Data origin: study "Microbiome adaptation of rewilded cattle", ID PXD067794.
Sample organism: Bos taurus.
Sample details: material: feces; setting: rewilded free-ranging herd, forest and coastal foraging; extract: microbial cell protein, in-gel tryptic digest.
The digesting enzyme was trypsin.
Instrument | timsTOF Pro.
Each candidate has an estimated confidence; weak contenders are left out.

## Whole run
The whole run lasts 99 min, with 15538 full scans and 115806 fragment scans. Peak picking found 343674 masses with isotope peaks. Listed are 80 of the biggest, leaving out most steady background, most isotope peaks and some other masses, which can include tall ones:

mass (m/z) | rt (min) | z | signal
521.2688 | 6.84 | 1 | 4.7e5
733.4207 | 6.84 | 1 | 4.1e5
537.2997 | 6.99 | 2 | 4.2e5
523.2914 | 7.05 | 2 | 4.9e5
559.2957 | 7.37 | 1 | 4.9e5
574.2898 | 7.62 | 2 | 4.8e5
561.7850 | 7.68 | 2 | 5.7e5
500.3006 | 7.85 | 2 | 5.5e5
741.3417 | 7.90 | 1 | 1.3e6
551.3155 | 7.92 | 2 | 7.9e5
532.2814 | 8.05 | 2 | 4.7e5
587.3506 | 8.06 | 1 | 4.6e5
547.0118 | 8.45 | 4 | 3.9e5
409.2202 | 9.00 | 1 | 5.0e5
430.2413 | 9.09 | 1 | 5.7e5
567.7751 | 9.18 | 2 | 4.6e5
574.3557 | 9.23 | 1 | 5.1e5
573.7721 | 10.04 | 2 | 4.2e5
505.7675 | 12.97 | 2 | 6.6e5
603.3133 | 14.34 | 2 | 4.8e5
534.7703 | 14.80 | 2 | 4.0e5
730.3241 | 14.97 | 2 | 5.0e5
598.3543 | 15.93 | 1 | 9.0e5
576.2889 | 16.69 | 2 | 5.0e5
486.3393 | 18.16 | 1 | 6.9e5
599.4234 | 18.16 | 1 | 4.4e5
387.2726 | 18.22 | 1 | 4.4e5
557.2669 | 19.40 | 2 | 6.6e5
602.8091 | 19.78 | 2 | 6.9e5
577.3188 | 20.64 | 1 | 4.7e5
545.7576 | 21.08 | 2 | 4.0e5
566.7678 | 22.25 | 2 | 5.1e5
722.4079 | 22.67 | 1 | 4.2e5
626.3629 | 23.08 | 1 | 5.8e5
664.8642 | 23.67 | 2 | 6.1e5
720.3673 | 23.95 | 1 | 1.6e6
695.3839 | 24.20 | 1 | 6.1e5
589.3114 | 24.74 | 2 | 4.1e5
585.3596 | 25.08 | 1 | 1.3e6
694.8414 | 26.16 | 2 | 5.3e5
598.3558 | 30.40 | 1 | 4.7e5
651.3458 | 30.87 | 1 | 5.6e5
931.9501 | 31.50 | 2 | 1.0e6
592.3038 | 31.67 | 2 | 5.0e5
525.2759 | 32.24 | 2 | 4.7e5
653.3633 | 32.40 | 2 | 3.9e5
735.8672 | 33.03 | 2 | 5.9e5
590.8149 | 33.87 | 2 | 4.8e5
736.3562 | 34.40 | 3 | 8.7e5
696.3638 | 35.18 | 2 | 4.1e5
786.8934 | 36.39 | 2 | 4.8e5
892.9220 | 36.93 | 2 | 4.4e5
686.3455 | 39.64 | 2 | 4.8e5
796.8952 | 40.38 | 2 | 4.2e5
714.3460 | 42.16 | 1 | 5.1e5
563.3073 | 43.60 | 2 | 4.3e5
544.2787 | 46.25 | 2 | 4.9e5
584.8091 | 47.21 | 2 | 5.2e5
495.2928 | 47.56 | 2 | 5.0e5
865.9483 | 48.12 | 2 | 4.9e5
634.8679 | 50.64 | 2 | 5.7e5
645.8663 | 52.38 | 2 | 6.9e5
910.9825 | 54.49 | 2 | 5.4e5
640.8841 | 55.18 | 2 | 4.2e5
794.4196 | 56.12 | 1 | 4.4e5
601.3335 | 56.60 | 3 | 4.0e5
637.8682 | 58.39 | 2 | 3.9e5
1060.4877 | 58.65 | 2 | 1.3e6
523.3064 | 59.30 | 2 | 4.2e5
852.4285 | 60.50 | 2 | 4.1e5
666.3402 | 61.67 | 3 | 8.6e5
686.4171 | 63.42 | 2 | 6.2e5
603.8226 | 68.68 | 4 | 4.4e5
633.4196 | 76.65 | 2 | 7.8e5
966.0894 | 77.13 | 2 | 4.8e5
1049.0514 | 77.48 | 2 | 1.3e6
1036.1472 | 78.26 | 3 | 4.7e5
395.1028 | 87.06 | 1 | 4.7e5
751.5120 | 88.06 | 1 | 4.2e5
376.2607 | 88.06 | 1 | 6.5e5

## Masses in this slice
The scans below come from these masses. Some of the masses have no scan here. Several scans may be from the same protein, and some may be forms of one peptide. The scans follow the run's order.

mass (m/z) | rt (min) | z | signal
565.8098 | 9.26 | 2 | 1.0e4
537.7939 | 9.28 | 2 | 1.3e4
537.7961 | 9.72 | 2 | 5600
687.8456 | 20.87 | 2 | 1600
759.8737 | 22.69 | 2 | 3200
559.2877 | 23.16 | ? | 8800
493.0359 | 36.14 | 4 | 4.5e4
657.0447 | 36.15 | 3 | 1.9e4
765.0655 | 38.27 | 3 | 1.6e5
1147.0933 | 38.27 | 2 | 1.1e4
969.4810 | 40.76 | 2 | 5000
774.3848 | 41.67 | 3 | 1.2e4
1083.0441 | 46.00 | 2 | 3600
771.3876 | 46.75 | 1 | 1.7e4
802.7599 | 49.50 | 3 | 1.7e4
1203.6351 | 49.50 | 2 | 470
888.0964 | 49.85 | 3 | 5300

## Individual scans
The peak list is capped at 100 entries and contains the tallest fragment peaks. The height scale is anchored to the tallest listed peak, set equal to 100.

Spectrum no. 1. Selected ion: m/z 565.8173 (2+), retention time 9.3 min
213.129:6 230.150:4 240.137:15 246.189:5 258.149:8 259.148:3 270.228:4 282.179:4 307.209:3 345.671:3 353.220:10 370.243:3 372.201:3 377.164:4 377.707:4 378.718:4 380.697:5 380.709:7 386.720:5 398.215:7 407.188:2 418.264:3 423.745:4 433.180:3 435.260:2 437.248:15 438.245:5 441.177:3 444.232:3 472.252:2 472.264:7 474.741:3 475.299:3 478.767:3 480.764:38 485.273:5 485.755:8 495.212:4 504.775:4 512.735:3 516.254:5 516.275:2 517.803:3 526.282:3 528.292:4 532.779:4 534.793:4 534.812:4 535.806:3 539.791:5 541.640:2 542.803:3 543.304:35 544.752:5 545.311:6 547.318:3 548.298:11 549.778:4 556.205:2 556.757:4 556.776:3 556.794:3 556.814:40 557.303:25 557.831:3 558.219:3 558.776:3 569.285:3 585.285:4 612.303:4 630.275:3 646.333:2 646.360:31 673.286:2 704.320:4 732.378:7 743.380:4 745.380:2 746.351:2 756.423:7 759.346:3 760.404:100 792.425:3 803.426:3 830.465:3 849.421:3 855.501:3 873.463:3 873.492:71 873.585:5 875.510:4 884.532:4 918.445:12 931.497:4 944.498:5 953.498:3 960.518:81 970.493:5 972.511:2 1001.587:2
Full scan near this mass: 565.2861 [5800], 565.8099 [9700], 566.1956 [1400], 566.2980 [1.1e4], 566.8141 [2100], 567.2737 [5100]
Fragment matches: y4 = 545.31 | y5 = 646.36 | y6 = 760.40 | y6^2 = 380.71 | y7 = 873.49 | y7^2 = 437.25 | y8 = 960.52 | y8^2 = 480.76 | b2 = 258.15 | b4 = 485.27 | b8^2 = 478.77 | y4-NH3 = 528.29 | y6-NH3 = 743.38 | y6-NH3^2 = 372.20 | y8-NH3^2 = 472.25 | b2-H2O = 240.14 | b3-H2O = 353.22 | b5-NH3 = 569.29 | a2 = 230.15 | precursor-H2O^2 = 556.81 | precursor-NH3^2 = 557.30
Plausible peptides:
* (cam)-LSINTQNKR (0.80)

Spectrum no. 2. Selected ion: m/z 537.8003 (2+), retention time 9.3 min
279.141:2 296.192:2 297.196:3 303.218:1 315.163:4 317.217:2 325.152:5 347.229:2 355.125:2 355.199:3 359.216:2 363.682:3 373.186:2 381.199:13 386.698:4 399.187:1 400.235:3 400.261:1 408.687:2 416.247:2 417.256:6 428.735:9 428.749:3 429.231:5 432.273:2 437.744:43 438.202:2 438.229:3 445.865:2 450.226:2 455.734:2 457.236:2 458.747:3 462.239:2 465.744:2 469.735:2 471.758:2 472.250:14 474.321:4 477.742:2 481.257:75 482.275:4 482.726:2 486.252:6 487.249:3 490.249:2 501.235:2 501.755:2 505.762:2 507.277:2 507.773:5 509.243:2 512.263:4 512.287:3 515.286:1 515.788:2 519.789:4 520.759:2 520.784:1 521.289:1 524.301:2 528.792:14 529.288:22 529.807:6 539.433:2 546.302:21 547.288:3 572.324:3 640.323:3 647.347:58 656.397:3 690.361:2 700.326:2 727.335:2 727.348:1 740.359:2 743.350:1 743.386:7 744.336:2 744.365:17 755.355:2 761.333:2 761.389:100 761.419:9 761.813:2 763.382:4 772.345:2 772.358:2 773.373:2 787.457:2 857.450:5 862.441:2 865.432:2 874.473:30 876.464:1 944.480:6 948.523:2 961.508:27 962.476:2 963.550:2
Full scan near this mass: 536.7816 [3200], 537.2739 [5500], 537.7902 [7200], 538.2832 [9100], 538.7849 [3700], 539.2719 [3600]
Fragment matches: y2 = 303.22 | y3 = 417.26 | y4 = 546.30 | y5 = 647.35 | y6 = 761.39 | y6^2 = 381.20 | y7 = 874.47 | y7^2 = 437.74 | y8 = 961.51 | y8^2 = 481.26 | y3-NH3 = 400.24 | y6-H2O = 743.39 | y6-NH3 = 744.37 | y7-NH3 = 857.45 | y7-H2O^2 = 428.74 | y7-NH3^2 = 429.23 | y8-NH3 = 944.48 | y8-H2O^2 = 472.25 | b6-H2O = 640.32 | b7-NH3 = 755.36 | precursor-H2O^2 = 528.79
Plausible peptides:
* LSINTQ(deam)NKR (0.99)

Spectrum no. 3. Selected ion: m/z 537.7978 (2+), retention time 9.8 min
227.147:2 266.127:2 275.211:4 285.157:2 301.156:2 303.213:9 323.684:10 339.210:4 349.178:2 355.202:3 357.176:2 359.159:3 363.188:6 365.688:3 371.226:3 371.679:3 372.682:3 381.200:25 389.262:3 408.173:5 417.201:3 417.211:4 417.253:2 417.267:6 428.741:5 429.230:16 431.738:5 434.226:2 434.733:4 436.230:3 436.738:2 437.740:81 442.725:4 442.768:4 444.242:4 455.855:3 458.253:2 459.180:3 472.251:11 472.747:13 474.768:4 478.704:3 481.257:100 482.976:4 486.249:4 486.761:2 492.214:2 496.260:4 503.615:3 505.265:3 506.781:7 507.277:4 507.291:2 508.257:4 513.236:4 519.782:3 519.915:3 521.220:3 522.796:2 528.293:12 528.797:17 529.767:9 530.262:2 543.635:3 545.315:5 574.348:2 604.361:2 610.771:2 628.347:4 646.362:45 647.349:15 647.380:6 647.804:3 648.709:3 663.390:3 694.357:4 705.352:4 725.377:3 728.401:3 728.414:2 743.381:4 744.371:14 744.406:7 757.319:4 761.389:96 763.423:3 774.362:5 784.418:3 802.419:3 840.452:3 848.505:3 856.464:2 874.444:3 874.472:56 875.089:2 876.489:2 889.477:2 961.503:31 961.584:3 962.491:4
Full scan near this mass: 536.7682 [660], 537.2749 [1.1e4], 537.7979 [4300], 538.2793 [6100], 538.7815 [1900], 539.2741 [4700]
Same precursor as scan 2 and at about the same time. A modification may sit on another residue here, which would move the fragments between the two sites. Recurring here: that scan's y2, y3, y6, y6^2, y7, y7^2, y8 and y8^2.
Fragment matches: y2 = 303.21 | y3 = 417.25 | y4 = 545.32 | y5 = 646.36 | y5^2 = 323.68 | y6 = 761.39 | y6^2 = 381.20 | y7 = 874.47 | y7^2 = 437.74 | y8 = 961.50 | y8^2 = 481.26 | b4 = 429.23 | y4-NH3 = 528.29 | y5-H2O = 628.35 | y6-H2O = 743.38 | y6-NH3^2 = 372.68 | y7-H2O = 856.46 | y8-H2O^2 = 472.25 | y8-NH3^2 = 472.75 | precursor-H2O^2 = 528.80 | N(deam)TQN internal = 459.18
Plausible peptides:
* LSIN(deam)TQNKR (0.99)

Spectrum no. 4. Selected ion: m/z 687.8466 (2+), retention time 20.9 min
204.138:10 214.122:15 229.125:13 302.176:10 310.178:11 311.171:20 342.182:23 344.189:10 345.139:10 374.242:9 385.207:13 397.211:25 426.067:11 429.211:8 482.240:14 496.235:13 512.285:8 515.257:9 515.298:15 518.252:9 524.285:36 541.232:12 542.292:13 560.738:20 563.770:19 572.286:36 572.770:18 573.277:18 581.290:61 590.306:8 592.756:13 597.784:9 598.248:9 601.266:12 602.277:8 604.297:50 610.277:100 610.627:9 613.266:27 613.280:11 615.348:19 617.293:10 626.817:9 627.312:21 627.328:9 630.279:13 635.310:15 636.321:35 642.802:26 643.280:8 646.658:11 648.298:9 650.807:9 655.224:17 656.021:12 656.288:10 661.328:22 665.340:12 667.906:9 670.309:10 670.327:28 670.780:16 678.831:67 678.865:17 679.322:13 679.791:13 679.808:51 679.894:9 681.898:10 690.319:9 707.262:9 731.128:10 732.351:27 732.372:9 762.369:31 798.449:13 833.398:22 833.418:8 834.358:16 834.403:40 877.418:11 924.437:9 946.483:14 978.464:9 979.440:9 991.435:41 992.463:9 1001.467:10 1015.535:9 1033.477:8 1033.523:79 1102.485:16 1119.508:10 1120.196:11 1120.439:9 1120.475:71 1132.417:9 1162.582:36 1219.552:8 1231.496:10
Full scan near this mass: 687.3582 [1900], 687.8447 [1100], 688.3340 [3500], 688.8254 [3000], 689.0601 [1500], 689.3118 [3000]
Fragment matches: y4 = 374.24 | y6 = 604.30 | y7 = 732.35 | y8 = 833.40 | y9 = 946.48 | y10 = 1033.52 | y11^2 = 581.29 | b2 = 214.12 | b3 = 342.18 | b4 = 429.21 | b5 = 542.29 | b9 = 1001.47 | y11-H2O^2 = 572.29 | y11-NH3^2 = 572.77 | b5-H2O = 524.29 | precursor-H2O^2 = 678.83 | precursor-NH3^2 = 679.32 | TQD internal = 345.14 | y11-NH3^2+i = 573.28
Plausible peptides:
* NVQSLTQDDGVAK (0.99)

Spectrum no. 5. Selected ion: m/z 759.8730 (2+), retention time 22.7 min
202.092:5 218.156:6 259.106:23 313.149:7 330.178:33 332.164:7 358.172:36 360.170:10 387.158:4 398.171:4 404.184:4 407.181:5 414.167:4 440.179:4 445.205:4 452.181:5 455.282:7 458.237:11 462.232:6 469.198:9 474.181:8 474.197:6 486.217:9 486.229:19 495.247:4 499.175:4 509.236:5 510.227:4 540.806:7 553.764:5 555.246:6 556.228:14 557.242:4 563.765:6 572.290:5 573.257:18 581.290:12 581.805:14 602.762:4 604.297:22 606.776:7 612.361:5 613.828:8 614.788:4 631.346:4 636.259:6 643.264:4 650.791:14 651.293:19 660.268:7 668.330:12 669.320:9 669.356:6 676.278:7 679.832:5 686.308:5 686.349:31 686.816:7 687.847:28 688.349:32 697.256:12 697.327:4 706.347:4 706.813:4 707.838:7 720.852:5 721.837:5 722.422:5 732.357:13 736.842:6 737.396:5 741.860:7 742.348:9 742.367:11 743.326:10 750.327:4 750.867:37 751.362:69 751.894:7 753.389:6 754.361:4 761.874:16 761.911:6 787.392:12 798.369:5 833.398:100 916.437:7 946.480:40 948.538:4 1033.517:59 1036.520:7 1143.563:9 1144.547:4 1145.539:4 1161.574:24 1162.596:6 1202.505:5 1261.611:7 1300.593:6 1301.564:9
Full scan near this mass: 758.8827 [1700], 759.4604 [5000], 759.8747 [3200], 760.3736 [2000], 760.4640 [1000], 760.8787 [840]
Relative to scan 4, this peptide measures about 144.05 Da heavier. The peaks in common include that scan's y6, y7, y8, y9, y10 and y11^2. Moved by the same mass: that scan's b2 to 358.17 (b4 here), b3 to 486.23 (b5 here), b4 to 573.26 (b6 here), b5 to 686.35 (b7 here).
Fragment matches: y6 = 604.30 | y7 = 732.36 | y8 = 833.40 | y9 = 946.48 | y10 = 1033.52 | y11 = 1161.57 | y11^2 = 581.29 | y13^2 = 687.85 | b3 = 259.11 | b4 = 358.17 | b5 = 486.23 | b6 = 573.26 | b7 = 686.35 | b8 = 787.39 | y11-H2O = 1143.56 | y11-NH3 = 1144.55 | y11-H2O^2 = 572.29 | b5-NH3 = 469.20 | b6-H2O = 555.25 | b6-NH3 = 556.23 | b7-H2O = 668.33 | b7-NH3 = 669.32 | a4 = 330.18 | a5 = 458.24 | precursor-H2O^2 = 750.87 | precursor-NH3^2 = 751.36 | y13^2+i = 688.35
Plausible peptides:
* GSNVQSLTQDDGVAK (0.99)

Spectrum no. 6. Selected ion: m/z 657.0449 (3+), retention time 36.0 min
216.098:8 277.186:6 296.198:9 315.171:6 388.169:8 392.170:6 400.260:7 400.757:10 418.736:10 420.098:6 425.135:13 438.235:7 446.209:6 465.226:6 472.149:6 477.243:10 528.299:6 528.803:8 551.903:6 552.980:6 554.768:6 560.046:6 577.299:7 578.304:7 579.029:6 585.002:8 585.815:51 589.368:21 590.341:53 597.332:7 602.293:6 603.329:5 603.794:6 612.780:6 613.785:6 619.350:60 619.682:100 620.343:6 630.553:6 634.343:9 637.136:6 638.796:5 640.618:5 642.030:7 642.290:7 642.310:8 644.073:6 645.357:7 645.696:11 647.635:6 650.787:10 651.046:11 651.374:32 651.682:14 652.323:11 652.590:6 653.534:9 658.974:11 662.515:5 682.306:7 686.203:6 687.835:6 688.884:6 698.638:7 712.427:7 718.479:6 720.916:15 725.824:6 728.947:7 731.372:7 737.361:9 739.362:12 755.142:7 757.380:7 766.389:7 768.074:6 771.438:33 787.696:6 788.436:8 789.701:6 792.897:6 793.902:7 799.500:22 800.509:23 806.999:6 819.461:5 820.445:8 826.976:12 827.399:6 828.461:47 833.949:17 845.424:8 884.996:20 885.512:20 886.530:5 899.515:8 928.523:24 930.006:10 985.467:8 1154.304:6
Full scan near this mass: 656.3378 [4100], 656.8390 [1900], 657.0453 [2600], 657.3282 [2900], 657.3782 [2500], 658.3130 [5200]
Relative to scan 2, the neutral mass is about 894.53 Da heavier. Moved by the same mass, divided by the ion's charge: scan 2's y6^2 to 828.46 (y14^2 here), y7^2 to 885.00 (y15^2 here), y8^2 to 928.52 (y16^2 here).
Fragment matches: y5 = 589.37 | y7 = 799.50 | y7^2 = 400.26 | y12^2 = 720.92 | y13^2 = 771.44 | y14^2 = 828.46 | y15^2 = 885.00 | y15^3 = 590.34 | y16^2 = 928.52 | y16^3 = 619.35 | b9^2 = 528.30 | b10^2 = 585.82 | b11^2 = 634.34 | y14-H2O^2 = 819.46 | b3-H2O = 296.20 | b10-NH3^2 = 577.30 | precursor-H2O^3 = 651.05 | precursor-NH3^3 = 651.37 | b9^2+i = 528.80 | y16^3+i = 619.68 | y7+i = 800.51
Plausible peptides:
* LSINTQNKRDPLTITVR (0.99)

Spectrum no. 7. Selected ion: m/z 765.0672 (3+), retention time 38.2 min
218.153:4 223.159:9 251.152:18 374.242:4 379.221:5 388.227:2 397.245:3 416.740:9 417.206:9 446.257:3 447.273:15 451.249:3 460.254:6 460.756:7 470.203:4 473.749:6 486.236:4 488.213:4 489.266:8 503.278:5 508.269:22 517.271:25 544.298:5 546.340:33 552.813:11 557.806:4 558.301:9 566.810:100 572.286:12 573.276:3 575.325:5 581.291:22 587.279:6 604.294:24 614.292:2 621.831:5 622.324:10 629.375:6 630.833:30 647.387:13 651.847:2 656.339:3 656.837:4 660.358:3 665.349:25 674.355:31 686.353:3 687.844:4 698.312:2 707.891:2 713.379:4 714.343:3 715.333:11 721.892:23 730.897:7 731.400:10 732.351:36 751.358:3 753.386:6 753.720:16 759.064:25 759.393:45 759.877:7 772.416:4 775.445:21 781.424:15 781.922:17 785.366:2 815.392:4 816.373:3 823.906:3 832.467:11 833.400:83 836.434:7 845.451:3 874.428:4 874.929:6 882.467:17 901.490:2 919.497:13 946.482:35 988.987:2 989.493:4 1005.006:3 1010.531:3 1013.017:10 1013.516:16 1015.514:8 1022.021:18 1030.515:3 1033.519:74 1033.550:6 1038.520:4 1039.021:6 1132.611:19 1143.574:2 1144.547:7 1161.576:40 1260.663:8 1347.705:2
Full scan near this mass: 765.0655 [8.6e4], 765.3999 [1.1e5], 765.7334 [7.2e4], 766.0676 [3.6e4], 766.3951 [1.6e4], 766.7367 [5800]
Against scan 5, this peptide measures about 774.45 Da heavier. Shared peaks include scan 5's y6, y7, y8, y9, y10, y11, y11^2 and y13^2. Moved by the same mass: that scan's b3 to 1033.55 (b10 here), b4 to 1132.61 (b11 here), b5 to 1260.66 (b12 here), b6 to 1347.71 (b13 here).
Fragment matches: y2 = 218.15 | y4 = 374.24 | y5 = 489.27 | y6 = 604.29 | y7 = 732.35 | y8 = 833.40 | y8^2 = 417.21 | y9 = 946.48 | y9^2 = 473.75 | y10 = 1033.52 | y11 = 1161.58 | y11^2 = 581.29 | y13^2 = 687.84 | y15^2 = 759.88 | y16^2 = 823.91 | y17^2 = 874.43 | y20^2 = 1022.02 | b2 = 251.15 | b4 = 447.27 | b5 = 546.34 | b6 = 647.39 | b7 = 775.45 | b7^2 = 388.23 | b8 = 832.47 | b8^2 = 416.74 | b9 = 919.50 | b9^2 = 460.25 | b10 = 1033.55 | b10^2 = 517.27 | b11 = 1132.61 | b11^2 = 566.81 | b12 = 1260.66 | b12^2 = 630.83 | b13 = 1347.71 | b13^2 = 674.36 | b14^2 = 730.90 | b15^2 = 781.42 | b16^2 = 845.45 | b19^2 = 988.99 | b20^2 = 1038.52 | y7-H2O = 714.34 | y7-NH3 = 715.33 | y8-H2O = 815.39 | y8-NH3 = 816.37 | y11-H2O = 1143.57 | y11-NH3 = 1144.55 | y11-H2O^2 = 572.29 | y15-NH3^2 = 751.36 | y20-H2O^2 = 1013.02 | y20-NH3^2 = 1013.52 | b6-H2O = 629.38 | b7-H2O^2 = 379.22 | b9-H2O = 901.49 | b9-H2O^2 = 451.25 | b10-H2O^2 = 508.27 | b11-H2O^2 = 557.81 | b11-NH3^2 = 558.30 | b12-H2O^2 = 621.83 | b12-NH3^2 = 622.32 | b13-H2O^2 = 665.35 | b14-H2O^2 = 721.89 | b15-H2O^2 = 772.42 | a2 = 223.16 | precursor-H2O^3 = 759.06 | precursor-NH3^3 = 759.39 | PVVT internal = 397.25 | b9^2+i = 460.76 | b14^2+i = 731.40 | b15^2+i = 781.92 | y17^2+i = 874.93 | b19^2+i = 989.49 | b20^2+i = 1039.02
Plausible peptides:
* HIPVVTQGSNVQSLTQDDGVAK (0.99)

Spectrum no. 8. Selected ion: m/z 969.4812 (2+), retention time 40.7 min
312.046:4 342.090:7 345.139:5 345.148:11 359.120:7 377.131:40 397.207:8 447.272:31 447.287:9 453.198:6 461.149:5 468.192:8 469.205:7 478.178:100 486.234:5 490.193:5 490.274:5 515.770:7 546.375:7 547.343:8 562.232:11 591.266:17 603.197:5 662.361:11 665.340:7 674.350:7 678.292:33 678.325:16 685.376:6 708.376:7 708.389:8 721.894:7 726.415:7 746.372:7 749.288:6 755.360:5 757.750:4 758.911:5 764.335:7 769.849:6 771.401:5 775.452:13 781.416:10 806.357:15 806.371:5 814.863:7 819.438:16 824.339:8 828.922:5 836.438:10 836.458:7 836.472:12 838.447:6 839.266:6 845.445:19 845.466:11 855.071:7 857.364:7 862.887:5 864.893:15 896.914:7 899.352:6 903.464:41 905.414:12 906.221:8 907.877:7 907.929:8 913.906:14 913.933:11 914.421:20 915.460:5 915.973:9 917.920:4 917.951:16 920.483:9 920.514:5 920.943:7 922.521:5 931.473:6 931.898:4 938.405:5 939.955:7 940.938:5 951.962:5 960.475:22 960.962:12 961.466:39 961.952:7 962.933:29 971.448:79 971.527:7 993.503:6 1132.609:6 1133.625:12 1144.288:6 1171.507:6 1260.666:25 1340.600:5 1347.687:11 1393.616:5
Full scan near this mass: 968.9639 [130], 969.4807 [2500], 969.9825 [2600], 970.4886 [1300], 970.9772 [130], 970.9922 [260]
Against scan 7, the neutral mass is about 355.23 Da lighter. Recurring here: that scan's b4, b7, b11, b12, b13, b13^2, b15^2 and b16^2. Moved by the same mass: scan 7's y8 to 478.18 (y4 here), y10 to 678.29 (y6 here), y11 to 806.36 (y7 here).
Fragment matches: y3 = 377.13 | y4 = 478.18 | y5 = 591.27 | y6 = 678.29 | y7 = 806.36 | y8 = 905.41 | b4 = 447.27 | b7 = 775.45 | b11 = 1132.61 | b12 = 1260.67 | b13 = 1347.69 | b13^2 = 674.35 | b15^2 = 781.42 | b16^2 = 845.45 | y3-H2O = 359.12 | y4-NH3 = 461.15 | b13-H2O^2 = 665.34 | b14-H2O^2 = 721.89 | b16-H2O^2 = 836.44 | precursor-H2O^2 = 960.48 | precursor-NH3^2 = 960.96 | TQD internal = 345.14
Plausible peptides:
* HIPVVTQGSNVQSLTQDD (0.99)

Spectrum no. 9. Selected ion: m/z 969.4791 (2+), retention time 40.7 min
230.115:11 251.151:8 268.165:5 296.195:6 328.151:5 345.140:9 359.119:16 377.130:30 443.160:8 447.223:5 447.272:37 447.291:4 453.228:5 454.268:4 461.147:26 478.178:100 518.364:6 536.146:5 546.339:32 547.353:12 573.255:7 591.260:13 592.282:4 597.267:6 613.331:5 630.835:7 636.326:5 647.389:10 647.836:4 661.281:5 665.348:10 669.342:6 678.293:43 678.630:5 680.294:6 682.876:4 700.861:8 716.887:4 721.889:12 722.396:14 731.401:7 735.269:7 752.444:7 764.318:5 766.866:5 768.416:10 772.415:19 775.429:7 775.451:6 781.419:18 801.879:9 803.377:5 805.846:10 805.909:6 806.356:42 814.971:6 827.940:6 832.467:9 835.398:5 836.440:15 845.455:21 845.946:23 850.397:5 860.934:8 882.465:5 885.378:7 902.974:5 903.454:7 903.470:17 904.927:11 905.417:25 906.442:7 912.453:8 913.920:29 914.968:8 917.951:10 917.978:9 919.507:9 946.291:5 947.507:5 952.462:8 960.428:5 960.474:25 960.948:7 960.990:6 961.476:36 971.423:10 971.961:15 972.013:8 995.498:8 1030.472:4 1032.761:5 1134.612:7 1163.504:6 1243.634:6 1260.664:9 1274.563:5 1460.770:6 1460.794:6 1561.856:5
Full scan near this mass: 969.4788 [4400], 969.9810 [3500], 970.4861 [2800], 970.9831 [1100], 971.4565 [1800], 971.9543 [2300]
The same precursor as scan 8 and at about the same time. The peaks in common include that scan's b15^2, b16^2, y3, y4, y5, y6, y7 and y8.
Fragment matches: y3 = 377.13 | y4 = 478.18 | y5 = 591.26 | y6 = 678.29 | y7 = 806.36 | y8 = 905.42 | y11 = 1163.50 | b2 = 251.15 | b4 = 447.27 | b5 = 546.34 | b6 = 647.39 | b7 = 775.45 | b8 = 832.47 | b9 = 919.51 | b12 = 1260.66 | b12^2 = 630.84 | b14 = 1460.79 | b15 = 1561.86 | b15^2 = 781.42 | b16^2 = 845.46 | b17^2 = 902.97 | y3-H2O = 359.12 | y4-NH3 = 461.15 | y5-H2O = 573.26 | y12-NH3 = 1274.56 | b12-NH3 = 1243.63 | b13-H2O^2 = 665.35 | b14-H2O^2 = 721.89 | b14-NH3^2 = 722.40 | b15-H2O^2 = 772.42 | b16-H2O^2 = 836.44 | precursor-H2O^2 = 960.47 | TQ internal = 230.12 | PVV internal = 296.20 | TQD internal = 345.14
Plausible peptides:
* HIPVVTQGSNVQSLTQDD (0.99)

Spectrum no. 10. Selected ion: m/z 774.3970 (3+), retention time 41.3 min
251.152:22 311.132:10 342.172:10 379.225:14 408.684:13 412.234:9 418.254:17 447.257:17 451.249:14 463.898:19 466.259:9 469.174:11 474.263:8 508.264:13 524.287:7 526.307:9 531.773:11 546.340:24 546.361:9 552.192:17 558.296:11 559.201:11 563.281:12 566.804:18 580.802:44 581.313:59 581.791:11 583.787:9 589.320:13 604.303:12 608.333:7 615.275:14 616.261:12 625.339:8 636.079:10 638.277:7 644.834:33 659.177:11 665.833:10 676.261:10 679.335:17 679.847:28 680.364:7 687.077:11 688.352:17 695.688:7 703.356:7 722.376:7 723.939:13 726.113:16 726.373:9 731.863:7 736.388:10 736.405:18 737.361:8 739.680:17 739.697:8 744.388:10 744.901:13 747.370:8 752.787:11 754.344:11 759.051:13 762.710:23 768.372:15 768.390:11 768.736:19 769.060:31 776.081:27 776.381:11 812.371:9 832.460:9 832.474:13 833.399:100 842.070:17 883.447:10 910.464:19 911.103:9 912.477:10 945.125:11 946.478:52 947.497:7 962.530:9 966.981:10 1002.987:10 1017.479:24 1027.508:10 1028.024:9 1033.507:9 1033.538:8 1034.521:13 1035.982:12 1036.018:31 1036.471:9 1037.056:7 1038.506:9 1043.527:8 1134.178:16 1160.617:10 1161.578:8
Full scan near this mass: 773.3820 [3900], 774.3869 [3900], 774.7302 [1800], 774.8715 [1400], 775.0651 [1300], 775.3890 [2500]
Fragment matches: y6 = 604.30 | y8 = 833.40 | y9 = 946.48 | y10 = 1033.51 | y11 = 1161.58 | y20^2 = 1036.02 | b2 = 251.15 | b5 = 546.34 | b8 = 832.47 | b9 = 947.50 | b11 = 1160.62 | b11^2 = 580.80 | b12^2 = 644.83 | b13^2 = 688.35 | b14^2 = 744.90 | b19^2 = 1002.99 | y8-NH3^2 = 408.68 | y10-H2O^2 = 508.26 | y20-NH3^2 = 1027.51 | b7-H2O^2 = 379.23 | b10-H2O = 1043.53 | b13-H2O^2 = 679.34 | b13-NH3^2 = 679.85 | b14-NH3^2 = 736.39 | precursor-H2O^3 = 768.39 | precursor-NH3^3 = 768.74
Plausible peptides:
* HIPVVTQGS(fo)NVQSLTQDDGVAK (0.35)

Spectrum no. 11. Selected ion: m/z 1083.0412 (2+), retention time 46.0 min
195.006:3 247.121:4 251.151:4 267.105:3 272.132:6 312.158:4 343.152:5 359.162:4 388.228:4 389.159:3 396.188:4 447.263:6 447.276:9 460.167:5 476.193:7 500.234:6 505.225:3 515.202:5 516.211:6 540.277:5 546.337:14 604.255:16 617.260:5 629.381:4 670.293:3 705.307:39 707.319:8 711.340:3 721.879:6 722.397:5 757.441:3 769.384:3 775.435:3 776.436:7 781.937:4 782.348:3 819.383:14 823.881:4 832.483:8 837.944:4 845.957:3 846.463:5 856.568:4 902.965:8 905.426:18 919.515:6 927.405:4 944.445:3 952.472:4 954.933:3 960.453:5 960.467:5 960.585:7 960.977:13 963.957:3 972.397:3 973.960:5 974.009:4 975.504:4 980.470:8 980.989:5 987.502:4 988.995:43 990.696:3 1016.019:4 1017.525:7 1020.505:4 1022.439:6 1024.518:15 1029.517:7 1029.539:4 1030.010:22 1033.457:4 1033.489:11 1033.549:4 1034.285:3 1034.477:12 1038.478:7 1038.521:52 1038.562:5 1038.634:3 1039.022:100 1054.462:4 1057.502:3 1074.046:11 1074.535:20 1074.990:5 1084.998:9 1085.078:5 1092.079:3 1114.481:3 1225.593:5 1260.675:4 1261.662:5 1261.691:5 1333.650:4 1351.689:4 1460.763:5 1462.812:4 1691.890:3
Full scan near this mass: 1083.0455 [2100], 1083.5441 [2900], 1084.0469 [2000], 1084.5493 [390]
Against scan 7, this peptide measures about 128.11 Da lighter. The peaks in common include scan 7's b5, b7, b8, b9, b10, b12, b19^2 and b20^2. Moved by the same mass: that scan's y6 to 476.19 (y5 here), y10 to 905.43 (y9 here).
Fragment matches: y5 = 476.19 | y6 = 604.26 | y7 = 705.31 | y9 = 905.43 | y10 = 1033.49 | b2 = 251.15 | b4 = 447.28 | b5 = 546.34 | b7 = 775.44 | b8 = 832.48 | b9 = 919.52 | b10 = 1033.55 | b12 = 1260.68 | b14 = 1460.76 | b17^2 = 902.97 | b18^2 = 960.47 | b19^2 = 989.00 | b20^2 = 1038.52 | b6-H2O = 629.38 | b7-H2O = 757.44 | b14-H2O^2 = 721.88 | b14-NH3^2 = 722.40 | b19-NH3^2 = 980.47 | b20-H2O^2 = 1029.52 | b20-NH3^2 = 1030.01 | precursor-H2O^2 = 1074.05 | precursor-NH3^2 = 1074.54 | TQDD internal = 460.17 | b20^2+i = 1039.02
Plausible peptides:
* HIPVVTQGSNVQSLTQDDGVA (0.99)

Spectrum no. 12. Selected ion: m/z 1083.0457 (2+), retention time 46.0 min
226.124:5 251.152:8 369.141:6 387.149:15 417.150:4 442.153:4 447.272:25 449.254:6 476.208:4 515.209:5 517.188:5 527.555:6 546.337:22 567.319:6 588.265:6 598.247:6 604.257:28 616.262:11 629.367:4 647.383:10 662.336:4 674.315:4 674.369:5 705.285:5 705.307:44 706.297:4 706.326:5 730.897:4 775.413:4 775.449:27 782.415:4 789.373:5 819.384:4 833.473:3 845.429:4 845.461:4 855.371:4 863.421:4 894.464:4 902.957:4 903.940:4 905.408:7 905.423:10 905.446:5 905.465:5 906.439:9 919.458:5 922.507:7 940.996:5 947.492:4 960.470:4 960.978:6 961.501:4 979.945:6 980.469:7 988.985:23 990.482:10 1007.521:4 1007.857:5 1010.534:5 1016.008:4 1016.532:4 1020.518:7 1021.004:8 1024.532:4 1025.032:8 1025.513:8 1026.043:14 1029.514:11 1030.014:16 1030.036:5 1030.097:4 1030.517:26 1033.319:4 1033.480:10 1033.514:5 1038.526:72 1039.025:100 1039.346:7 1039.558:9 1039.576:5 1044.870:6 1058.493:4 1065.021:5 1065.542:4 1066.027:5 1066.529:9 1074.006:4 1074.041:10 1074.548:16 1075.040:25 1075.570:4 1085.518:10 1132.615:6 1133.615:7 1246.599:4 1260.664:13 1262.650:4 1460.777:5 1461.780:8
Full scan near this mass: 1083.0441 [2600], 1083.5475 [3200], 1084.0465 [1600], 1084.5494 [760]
The same precursor as scan 11 and at about the same time. The peaks in common include scan 11's b17^2, b18^2, b19^2, b20^2, y6, y7, y9 and y10.
Fragment matches: y6 = 604.26 | y7 = 705.31 | y9 = 905.42 | y10 = 1033.48 | y12 = 1246.60 | b2 = 251.15 | b4 = 447.27 | b5 = 546.34 | b6 = 647.38 | b7 = 775.45 | b11 = 1132.62 | b12 = 1260.66 | b14 = 1460.78 | b14^2 = 730.90 | b16^2 = 845.46 | b17^2 = 902.96 | b18^2 = 960.47 | b19^2 = 988.99 | b20^2 = 1038.53 | b6-H2O = 629.37 | b10-NH3 = 1016.53 | b17-NH3^2 = 894.46 | b19-NH3^2 = 980.47 | b20-H2O^2 = 1029.51 | b20-NH3^2 = 1030.01 | precursor-H2O^2 = 1074.04 | precursor-NH3^2 = 1074.55 | DDGV internal = 387.15 | b18^2+i = 960.98 | b20-NH3^2+i = 1030.52 | b20^2+i = 1039.03 | precursor-NH3^2+i = 1075.04 | b11+i = 1133.62 | b14+i = 1461.78
Plausible peptides:
* HIPVVTQGSNVQSLTQDDGVA (0.99)

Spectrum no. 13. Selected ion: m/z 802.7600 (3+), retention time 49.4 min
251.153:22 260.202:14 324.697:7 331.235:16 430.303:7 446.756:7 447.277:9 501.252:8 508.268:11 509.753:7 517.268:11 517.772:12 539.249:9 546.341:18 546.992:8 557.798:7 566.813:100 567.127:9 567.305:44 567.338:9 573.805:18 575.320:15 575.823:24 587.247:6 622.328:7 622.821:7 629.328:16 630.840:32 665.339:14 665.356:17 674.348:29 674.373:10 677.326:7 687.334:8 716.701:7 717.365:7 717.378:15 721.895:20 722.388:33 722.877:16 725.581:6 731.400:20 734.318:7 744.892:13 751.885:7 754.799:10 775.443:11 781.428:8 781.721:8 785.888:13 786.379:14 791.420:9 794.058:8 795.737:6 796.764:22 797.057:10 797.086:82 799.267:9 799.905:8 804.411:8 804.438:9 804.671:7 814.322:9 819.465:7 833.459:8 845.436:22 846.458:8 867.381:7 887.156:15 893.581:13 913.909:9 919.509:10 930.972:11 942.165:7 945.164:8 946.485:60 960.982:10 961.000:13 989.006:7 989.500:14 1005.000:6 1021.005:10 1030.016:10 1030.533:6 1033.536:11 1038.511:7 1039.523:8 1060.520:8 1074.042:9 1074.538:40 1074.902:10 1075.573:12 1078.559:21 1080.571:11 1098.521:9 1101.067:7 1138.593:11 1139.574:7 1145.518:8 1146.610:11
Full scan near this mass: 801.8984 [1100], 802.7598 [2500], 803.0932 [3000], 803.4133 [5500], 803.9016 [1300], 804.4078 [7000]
Against scan 7, this peptide measures about 113.08 Da heavier. The peaks in common include scan 7's b10, b10^2, b11^2, b12^2, b13^2, b15^2, b19^2 and b20^2. Shifted by that mass: that scan's y2 to 331.24 (y3 here), y6 to 717.38 (y7 here), y7 to 845.44 (y8 here), y8 to 946.49 (y9 here), y10 to 1146.61 (y11 here).
Fragment matches: y2 = 260.20 | y3 = 331.24 | y4 = 430.30 | y7 = 717.38 | y8 = 845.44 | y9 = 946.49 | y11 = 1146.61 | y11^2 = 573.81 | y18^2 = 930.97 | y21^2 = 1078.56 | b2 = 251.15 | b4 = 447.28 | b5 = 546.34 | b7 = 775.44 | b9 = 919.51 | b10 = 1033.54 | b10^2 = 517.27 | b11^2 = 566.81 | b12^2 = 630.84 | b13^2 = 674.35 | b15^2 = 781.43 | b19^2 = 989.01 | b20^2 = 1038.51 | b21^2 = 1074.04 | y12-NH3^2 = 629.33 | b10-H2O^2 = 508.27 | b11-H2O^2 = 557.80 | b12-NH3^2 = 622.33 | b13-H2O^2 = 665.36 | b14-H2O^2 = 721.90 | b14-NH3^2 = 722.39 | b20-NH3^2 = 1030.02 | precursor-H2O^3 = 796.76 | precursor-NH3^3 = 797.09 | b10^2+i = 517.77 | b19^2+i = 989.50
Plausible peptides:
* HIPVVTQGSNVQSLTQDDGVAKL (0.99)

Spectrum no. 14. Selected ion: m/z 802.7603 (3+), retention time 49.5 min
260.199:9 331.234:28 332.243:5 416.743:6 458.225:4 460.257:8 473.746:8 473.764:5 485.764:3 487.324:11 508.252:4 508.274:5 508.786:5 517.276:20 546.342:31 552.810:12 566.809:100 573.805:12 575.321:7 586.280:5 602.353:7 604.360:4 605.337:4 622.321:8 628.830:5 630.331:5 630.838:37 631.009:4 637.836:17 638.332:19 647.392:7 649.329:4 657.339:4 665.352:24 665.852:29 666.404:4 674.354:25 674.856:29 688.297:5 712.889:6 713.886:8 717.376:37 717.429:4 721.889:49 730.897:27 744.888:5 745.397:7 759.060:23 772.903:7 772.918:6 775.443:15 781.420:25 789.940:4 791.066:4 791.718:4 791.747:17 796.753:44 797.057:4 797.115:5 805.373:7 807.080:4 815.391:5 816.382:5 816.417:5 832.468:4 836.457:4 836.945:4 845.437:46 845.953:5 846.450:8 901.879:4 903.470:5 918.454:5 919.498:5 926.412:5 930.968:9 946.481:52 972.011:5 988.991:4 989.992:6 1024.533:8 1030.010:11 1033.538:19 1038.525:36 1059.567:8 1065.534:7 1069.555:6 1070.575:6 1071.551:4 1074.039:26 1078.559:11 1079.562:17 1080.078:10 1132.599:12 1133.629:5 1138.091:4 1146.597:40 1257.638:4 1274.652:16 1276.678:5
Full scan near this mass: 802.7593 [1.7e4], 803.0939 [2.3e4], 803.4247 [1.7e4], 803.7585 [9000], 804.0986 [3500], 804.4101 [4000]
Same precursor as scan 13 and at about the same time. Shared peaks include that scan's y3, y7, y8, y9, y11, y11^2, y18^2 and y21^2.
Fragment matches: y2 = 260.20 | y3 = 331.23 | y5 = 487.32 | y6 = 602.35 | y7 = 717.38 | y8 = 845.44 | y9 = 946.48 | y9^2 = 473.75 | y10 = 1059.57 | y11 = 1146.60 | y11^2 = 573.81 | y12 = 1274.65 | y12^2 = 637.84 | y16^2 = 816.42 | y18^2 = 930.97 | y21^2 = 1078.56 | b5 = 546.34 | b6 = 647.39 | b7 = 775.44 | b8 = 832.47 | b8^2 = 416.74 | b9 = 919.50 | b9^2 = 460.26 | b10 = 1033.54 | b10^2 = 517.28 | b11 = 1132.60 | b11^2 = 566.81 | b12^2 = 630.84 | b13^2 = 674.35 | b14^2 = 730.90 | b15^2 = 781.42 | b19^2 = 988.99 | b20^2 = 1038.53 | b21^2 = 1074.04 | b22^2 = 1138.09 | y12-NH3 = 1257.64 | y12-H2O^2 = 628.83 | y21-H2O^2 = 1069.56 | b10-H2O^2 = 508.27 | b12-NH3^2 = 622.32 | b13-H2O^2 = 665.35 | b13-NH3^2 = 665.85 | b14-H2O^2 = 721.89 | b15-NH3^2 = 772.90 | b16-H2O^2 = 836.46 | b16-NH3^2 = 836.95 | b20-NH3^2 = 1030.01 | b21-NH3^2 = 1065.53 | precursor-H2O^3 = 796.75 | LTQD internal = 458.23 | y12^2+i = 638.33 | b13^2+i = 674.86
Plausible peptides:
* HIPVVTQGSNVQSLTQDDGVAKL (0.99)

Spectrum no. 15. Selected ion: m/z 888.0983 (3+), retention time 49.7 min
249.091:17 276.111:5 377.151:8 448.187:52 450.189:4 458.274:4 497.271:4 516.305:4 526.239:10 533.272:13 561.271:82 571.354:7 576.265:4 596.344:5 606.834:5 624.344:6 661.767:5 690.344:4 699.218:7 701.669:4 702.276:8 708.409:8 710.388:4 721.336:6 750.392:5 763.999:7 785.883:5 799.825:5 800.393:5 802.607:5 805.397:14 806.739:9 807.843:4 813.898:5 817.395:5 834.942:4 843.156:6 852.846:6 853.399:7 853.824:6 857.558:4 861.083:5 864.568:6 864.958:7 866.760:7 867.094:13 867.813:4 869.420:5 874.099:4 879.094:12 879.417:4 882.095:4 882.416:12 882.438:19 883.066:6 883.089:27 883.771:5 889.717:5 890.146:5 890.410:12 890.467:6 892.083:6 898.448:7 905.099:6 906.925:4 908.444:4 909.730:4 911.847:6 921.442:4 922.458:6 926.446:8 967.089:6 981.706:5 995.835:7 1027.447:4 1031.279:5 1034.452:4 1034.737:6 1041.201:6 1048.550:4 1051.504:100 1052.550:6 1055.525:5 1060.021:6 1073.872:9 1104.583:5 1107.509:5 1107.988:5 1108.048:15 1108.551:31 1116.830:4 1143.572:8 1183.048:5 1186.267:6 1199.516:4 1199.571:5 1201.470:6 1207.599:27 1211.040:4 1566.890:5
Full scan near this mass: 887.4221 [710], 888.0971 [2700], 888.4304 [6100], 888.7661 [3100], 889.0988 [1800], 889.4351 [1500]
Fragment matches: y4 = 458.27 | y5 = 571.35 | y6 = 708.41 | y10^2 = 606.83 | y14^2 = 813.90 | y16^2 = 921.44 | y18^2 = 1051.50 | y19^2 = 1108.05 | y20^2 = 1143.57 | y21^2 = 1207.60 | b2 = 249.09 | b3 = 377.15 | b4 = 448.19 | b5 = 561.27 | y14-NH3^2 = 805.40 | b5-CH4SO = 497.27 | a5 = 533.27 | precursor-CH4SO^3 = 866.76 | precursor-H2O^3 = 882.10 | precursor-NH3^3 = 882.42 | precursor-CH4SO^3+i = 867.09 | y19^2+i = 1108.55
Plausible peptides:
* TM(ox)QALPYNTQGNS(fo)NNYLHLSVPR (0.30)

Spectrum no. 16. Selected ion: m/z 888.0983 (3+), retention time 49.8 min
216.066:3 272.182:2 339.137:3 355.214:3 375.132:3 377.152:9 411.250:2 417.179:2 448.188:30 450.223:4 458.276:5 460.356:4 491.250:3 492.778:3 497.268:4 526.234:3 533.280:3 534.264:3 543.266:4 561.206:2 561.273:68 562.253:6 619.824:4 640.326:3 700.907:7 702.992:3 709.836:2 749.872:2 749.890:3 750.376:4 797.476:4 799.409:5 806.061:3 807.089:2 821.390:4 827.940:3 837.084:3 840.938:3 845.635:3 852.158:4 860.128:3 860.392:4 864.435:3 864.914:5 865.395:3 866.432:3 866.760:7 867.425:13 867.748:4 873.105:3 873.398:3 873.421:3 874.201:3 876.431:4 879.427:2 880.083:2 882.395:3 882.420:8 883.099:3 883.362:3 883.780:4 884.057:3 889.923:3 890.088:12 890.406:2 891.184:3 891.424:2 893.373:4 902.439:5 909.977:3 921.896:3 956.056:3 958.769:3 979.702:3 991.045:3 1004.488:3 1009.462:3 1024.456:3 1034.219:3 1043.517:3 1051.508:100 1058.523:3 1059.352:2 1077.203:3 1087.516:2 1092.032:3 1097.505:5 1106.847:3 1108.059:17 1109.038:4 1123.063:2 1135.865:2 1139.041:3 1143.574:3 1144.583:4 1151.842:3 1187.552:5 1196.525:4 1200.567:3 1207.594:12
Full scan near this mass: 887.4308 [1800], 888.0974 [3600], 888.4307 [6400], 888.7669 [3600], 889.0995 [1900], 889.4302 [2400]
Fragment matches: y4 = 458.28 | y7^2 = 411.25 | y8^2 = 492.78 | y13^2 = 749.87 | y15^2 = 864.44 | y18^2 = 1051.51 | y19^2 = 1108.06 | y20^2 = 1143.57 | y21^2 = 1207.59 | b3 = 377.15 | b4 = 448.19 | b5 = 561.27 | b7 = 821.39 | b5-H2O = 543.27 | b21-NH3^2 = 1187.55 | a5 = 533.28 | precursor-CH4SO^3 = 866.76 | precursor-NH3^3 = 882.42 | y13^2+i = 750.38
Plausible peptides:
* TM(ox)QALPYNTQGNS(fo)NNYLHLSVPR (0.30)

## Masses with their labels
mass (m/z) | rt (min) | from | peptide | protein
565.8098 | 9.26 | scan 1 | (cam)-LSINTQNKR (uncertain) | C3, if the peptide is right
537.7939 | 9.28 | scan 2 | LSINTQ(deam)NKR | C3
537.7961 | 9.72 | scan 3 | LSIN(deam)TQNKR | C3
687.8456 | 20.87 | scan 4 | NVQSLTQDDGVAK | C3
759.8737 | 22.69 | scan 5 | GSNVQSLTQDDGVAK | C3
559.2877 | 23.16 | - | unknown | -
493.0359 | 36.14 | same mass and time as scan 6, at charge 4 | LSINTQNKRDPLTITVR | C3
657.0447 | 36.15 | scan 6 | LSINTQNKRDPLTITVR | C3
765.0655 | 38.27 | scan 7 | HIPVVTQGSNVQSLTQDDGVAK | C3
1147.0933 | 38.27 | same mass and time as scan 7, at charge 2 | HIPVVTQGSNVQSLTQDDGVAK | C3
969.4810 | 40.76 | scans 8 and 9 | HIPVVTQGSNVQSLTQDD | C3
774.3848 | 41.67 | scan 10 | HIPVVTQGS(fo)NVQSLTQDDGVAK (only a guess) | C3, if the peptide is right
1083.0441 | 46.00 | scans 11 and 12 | HIPVVTQGSNVQSLTQDDGVA | C3
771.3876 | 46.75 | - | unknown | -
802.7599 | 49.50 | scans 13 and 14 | HIPVVTQGSNVQSLTQDDGVAKL | C3
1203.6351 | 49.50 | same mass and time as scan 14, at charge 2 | HIPVVTQGSNVQSLTQDDGVAKL | C3
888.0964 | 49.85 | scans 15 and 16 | TM(ox)QALPYNTQGNS(fo)NNYLHLSVPR (only a guess) | C3, if the peptide is right

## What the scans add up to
- Scans 2, 3, 4, 5, 6, 7, 8, 9, 11, 12, 13 and 14: 8 peptides of Complement C3 (C3, Q2UVX4). These scans cover residues 385-423 of its 1661 residues. Scans 1, 10, 15 and 16 may belong here too.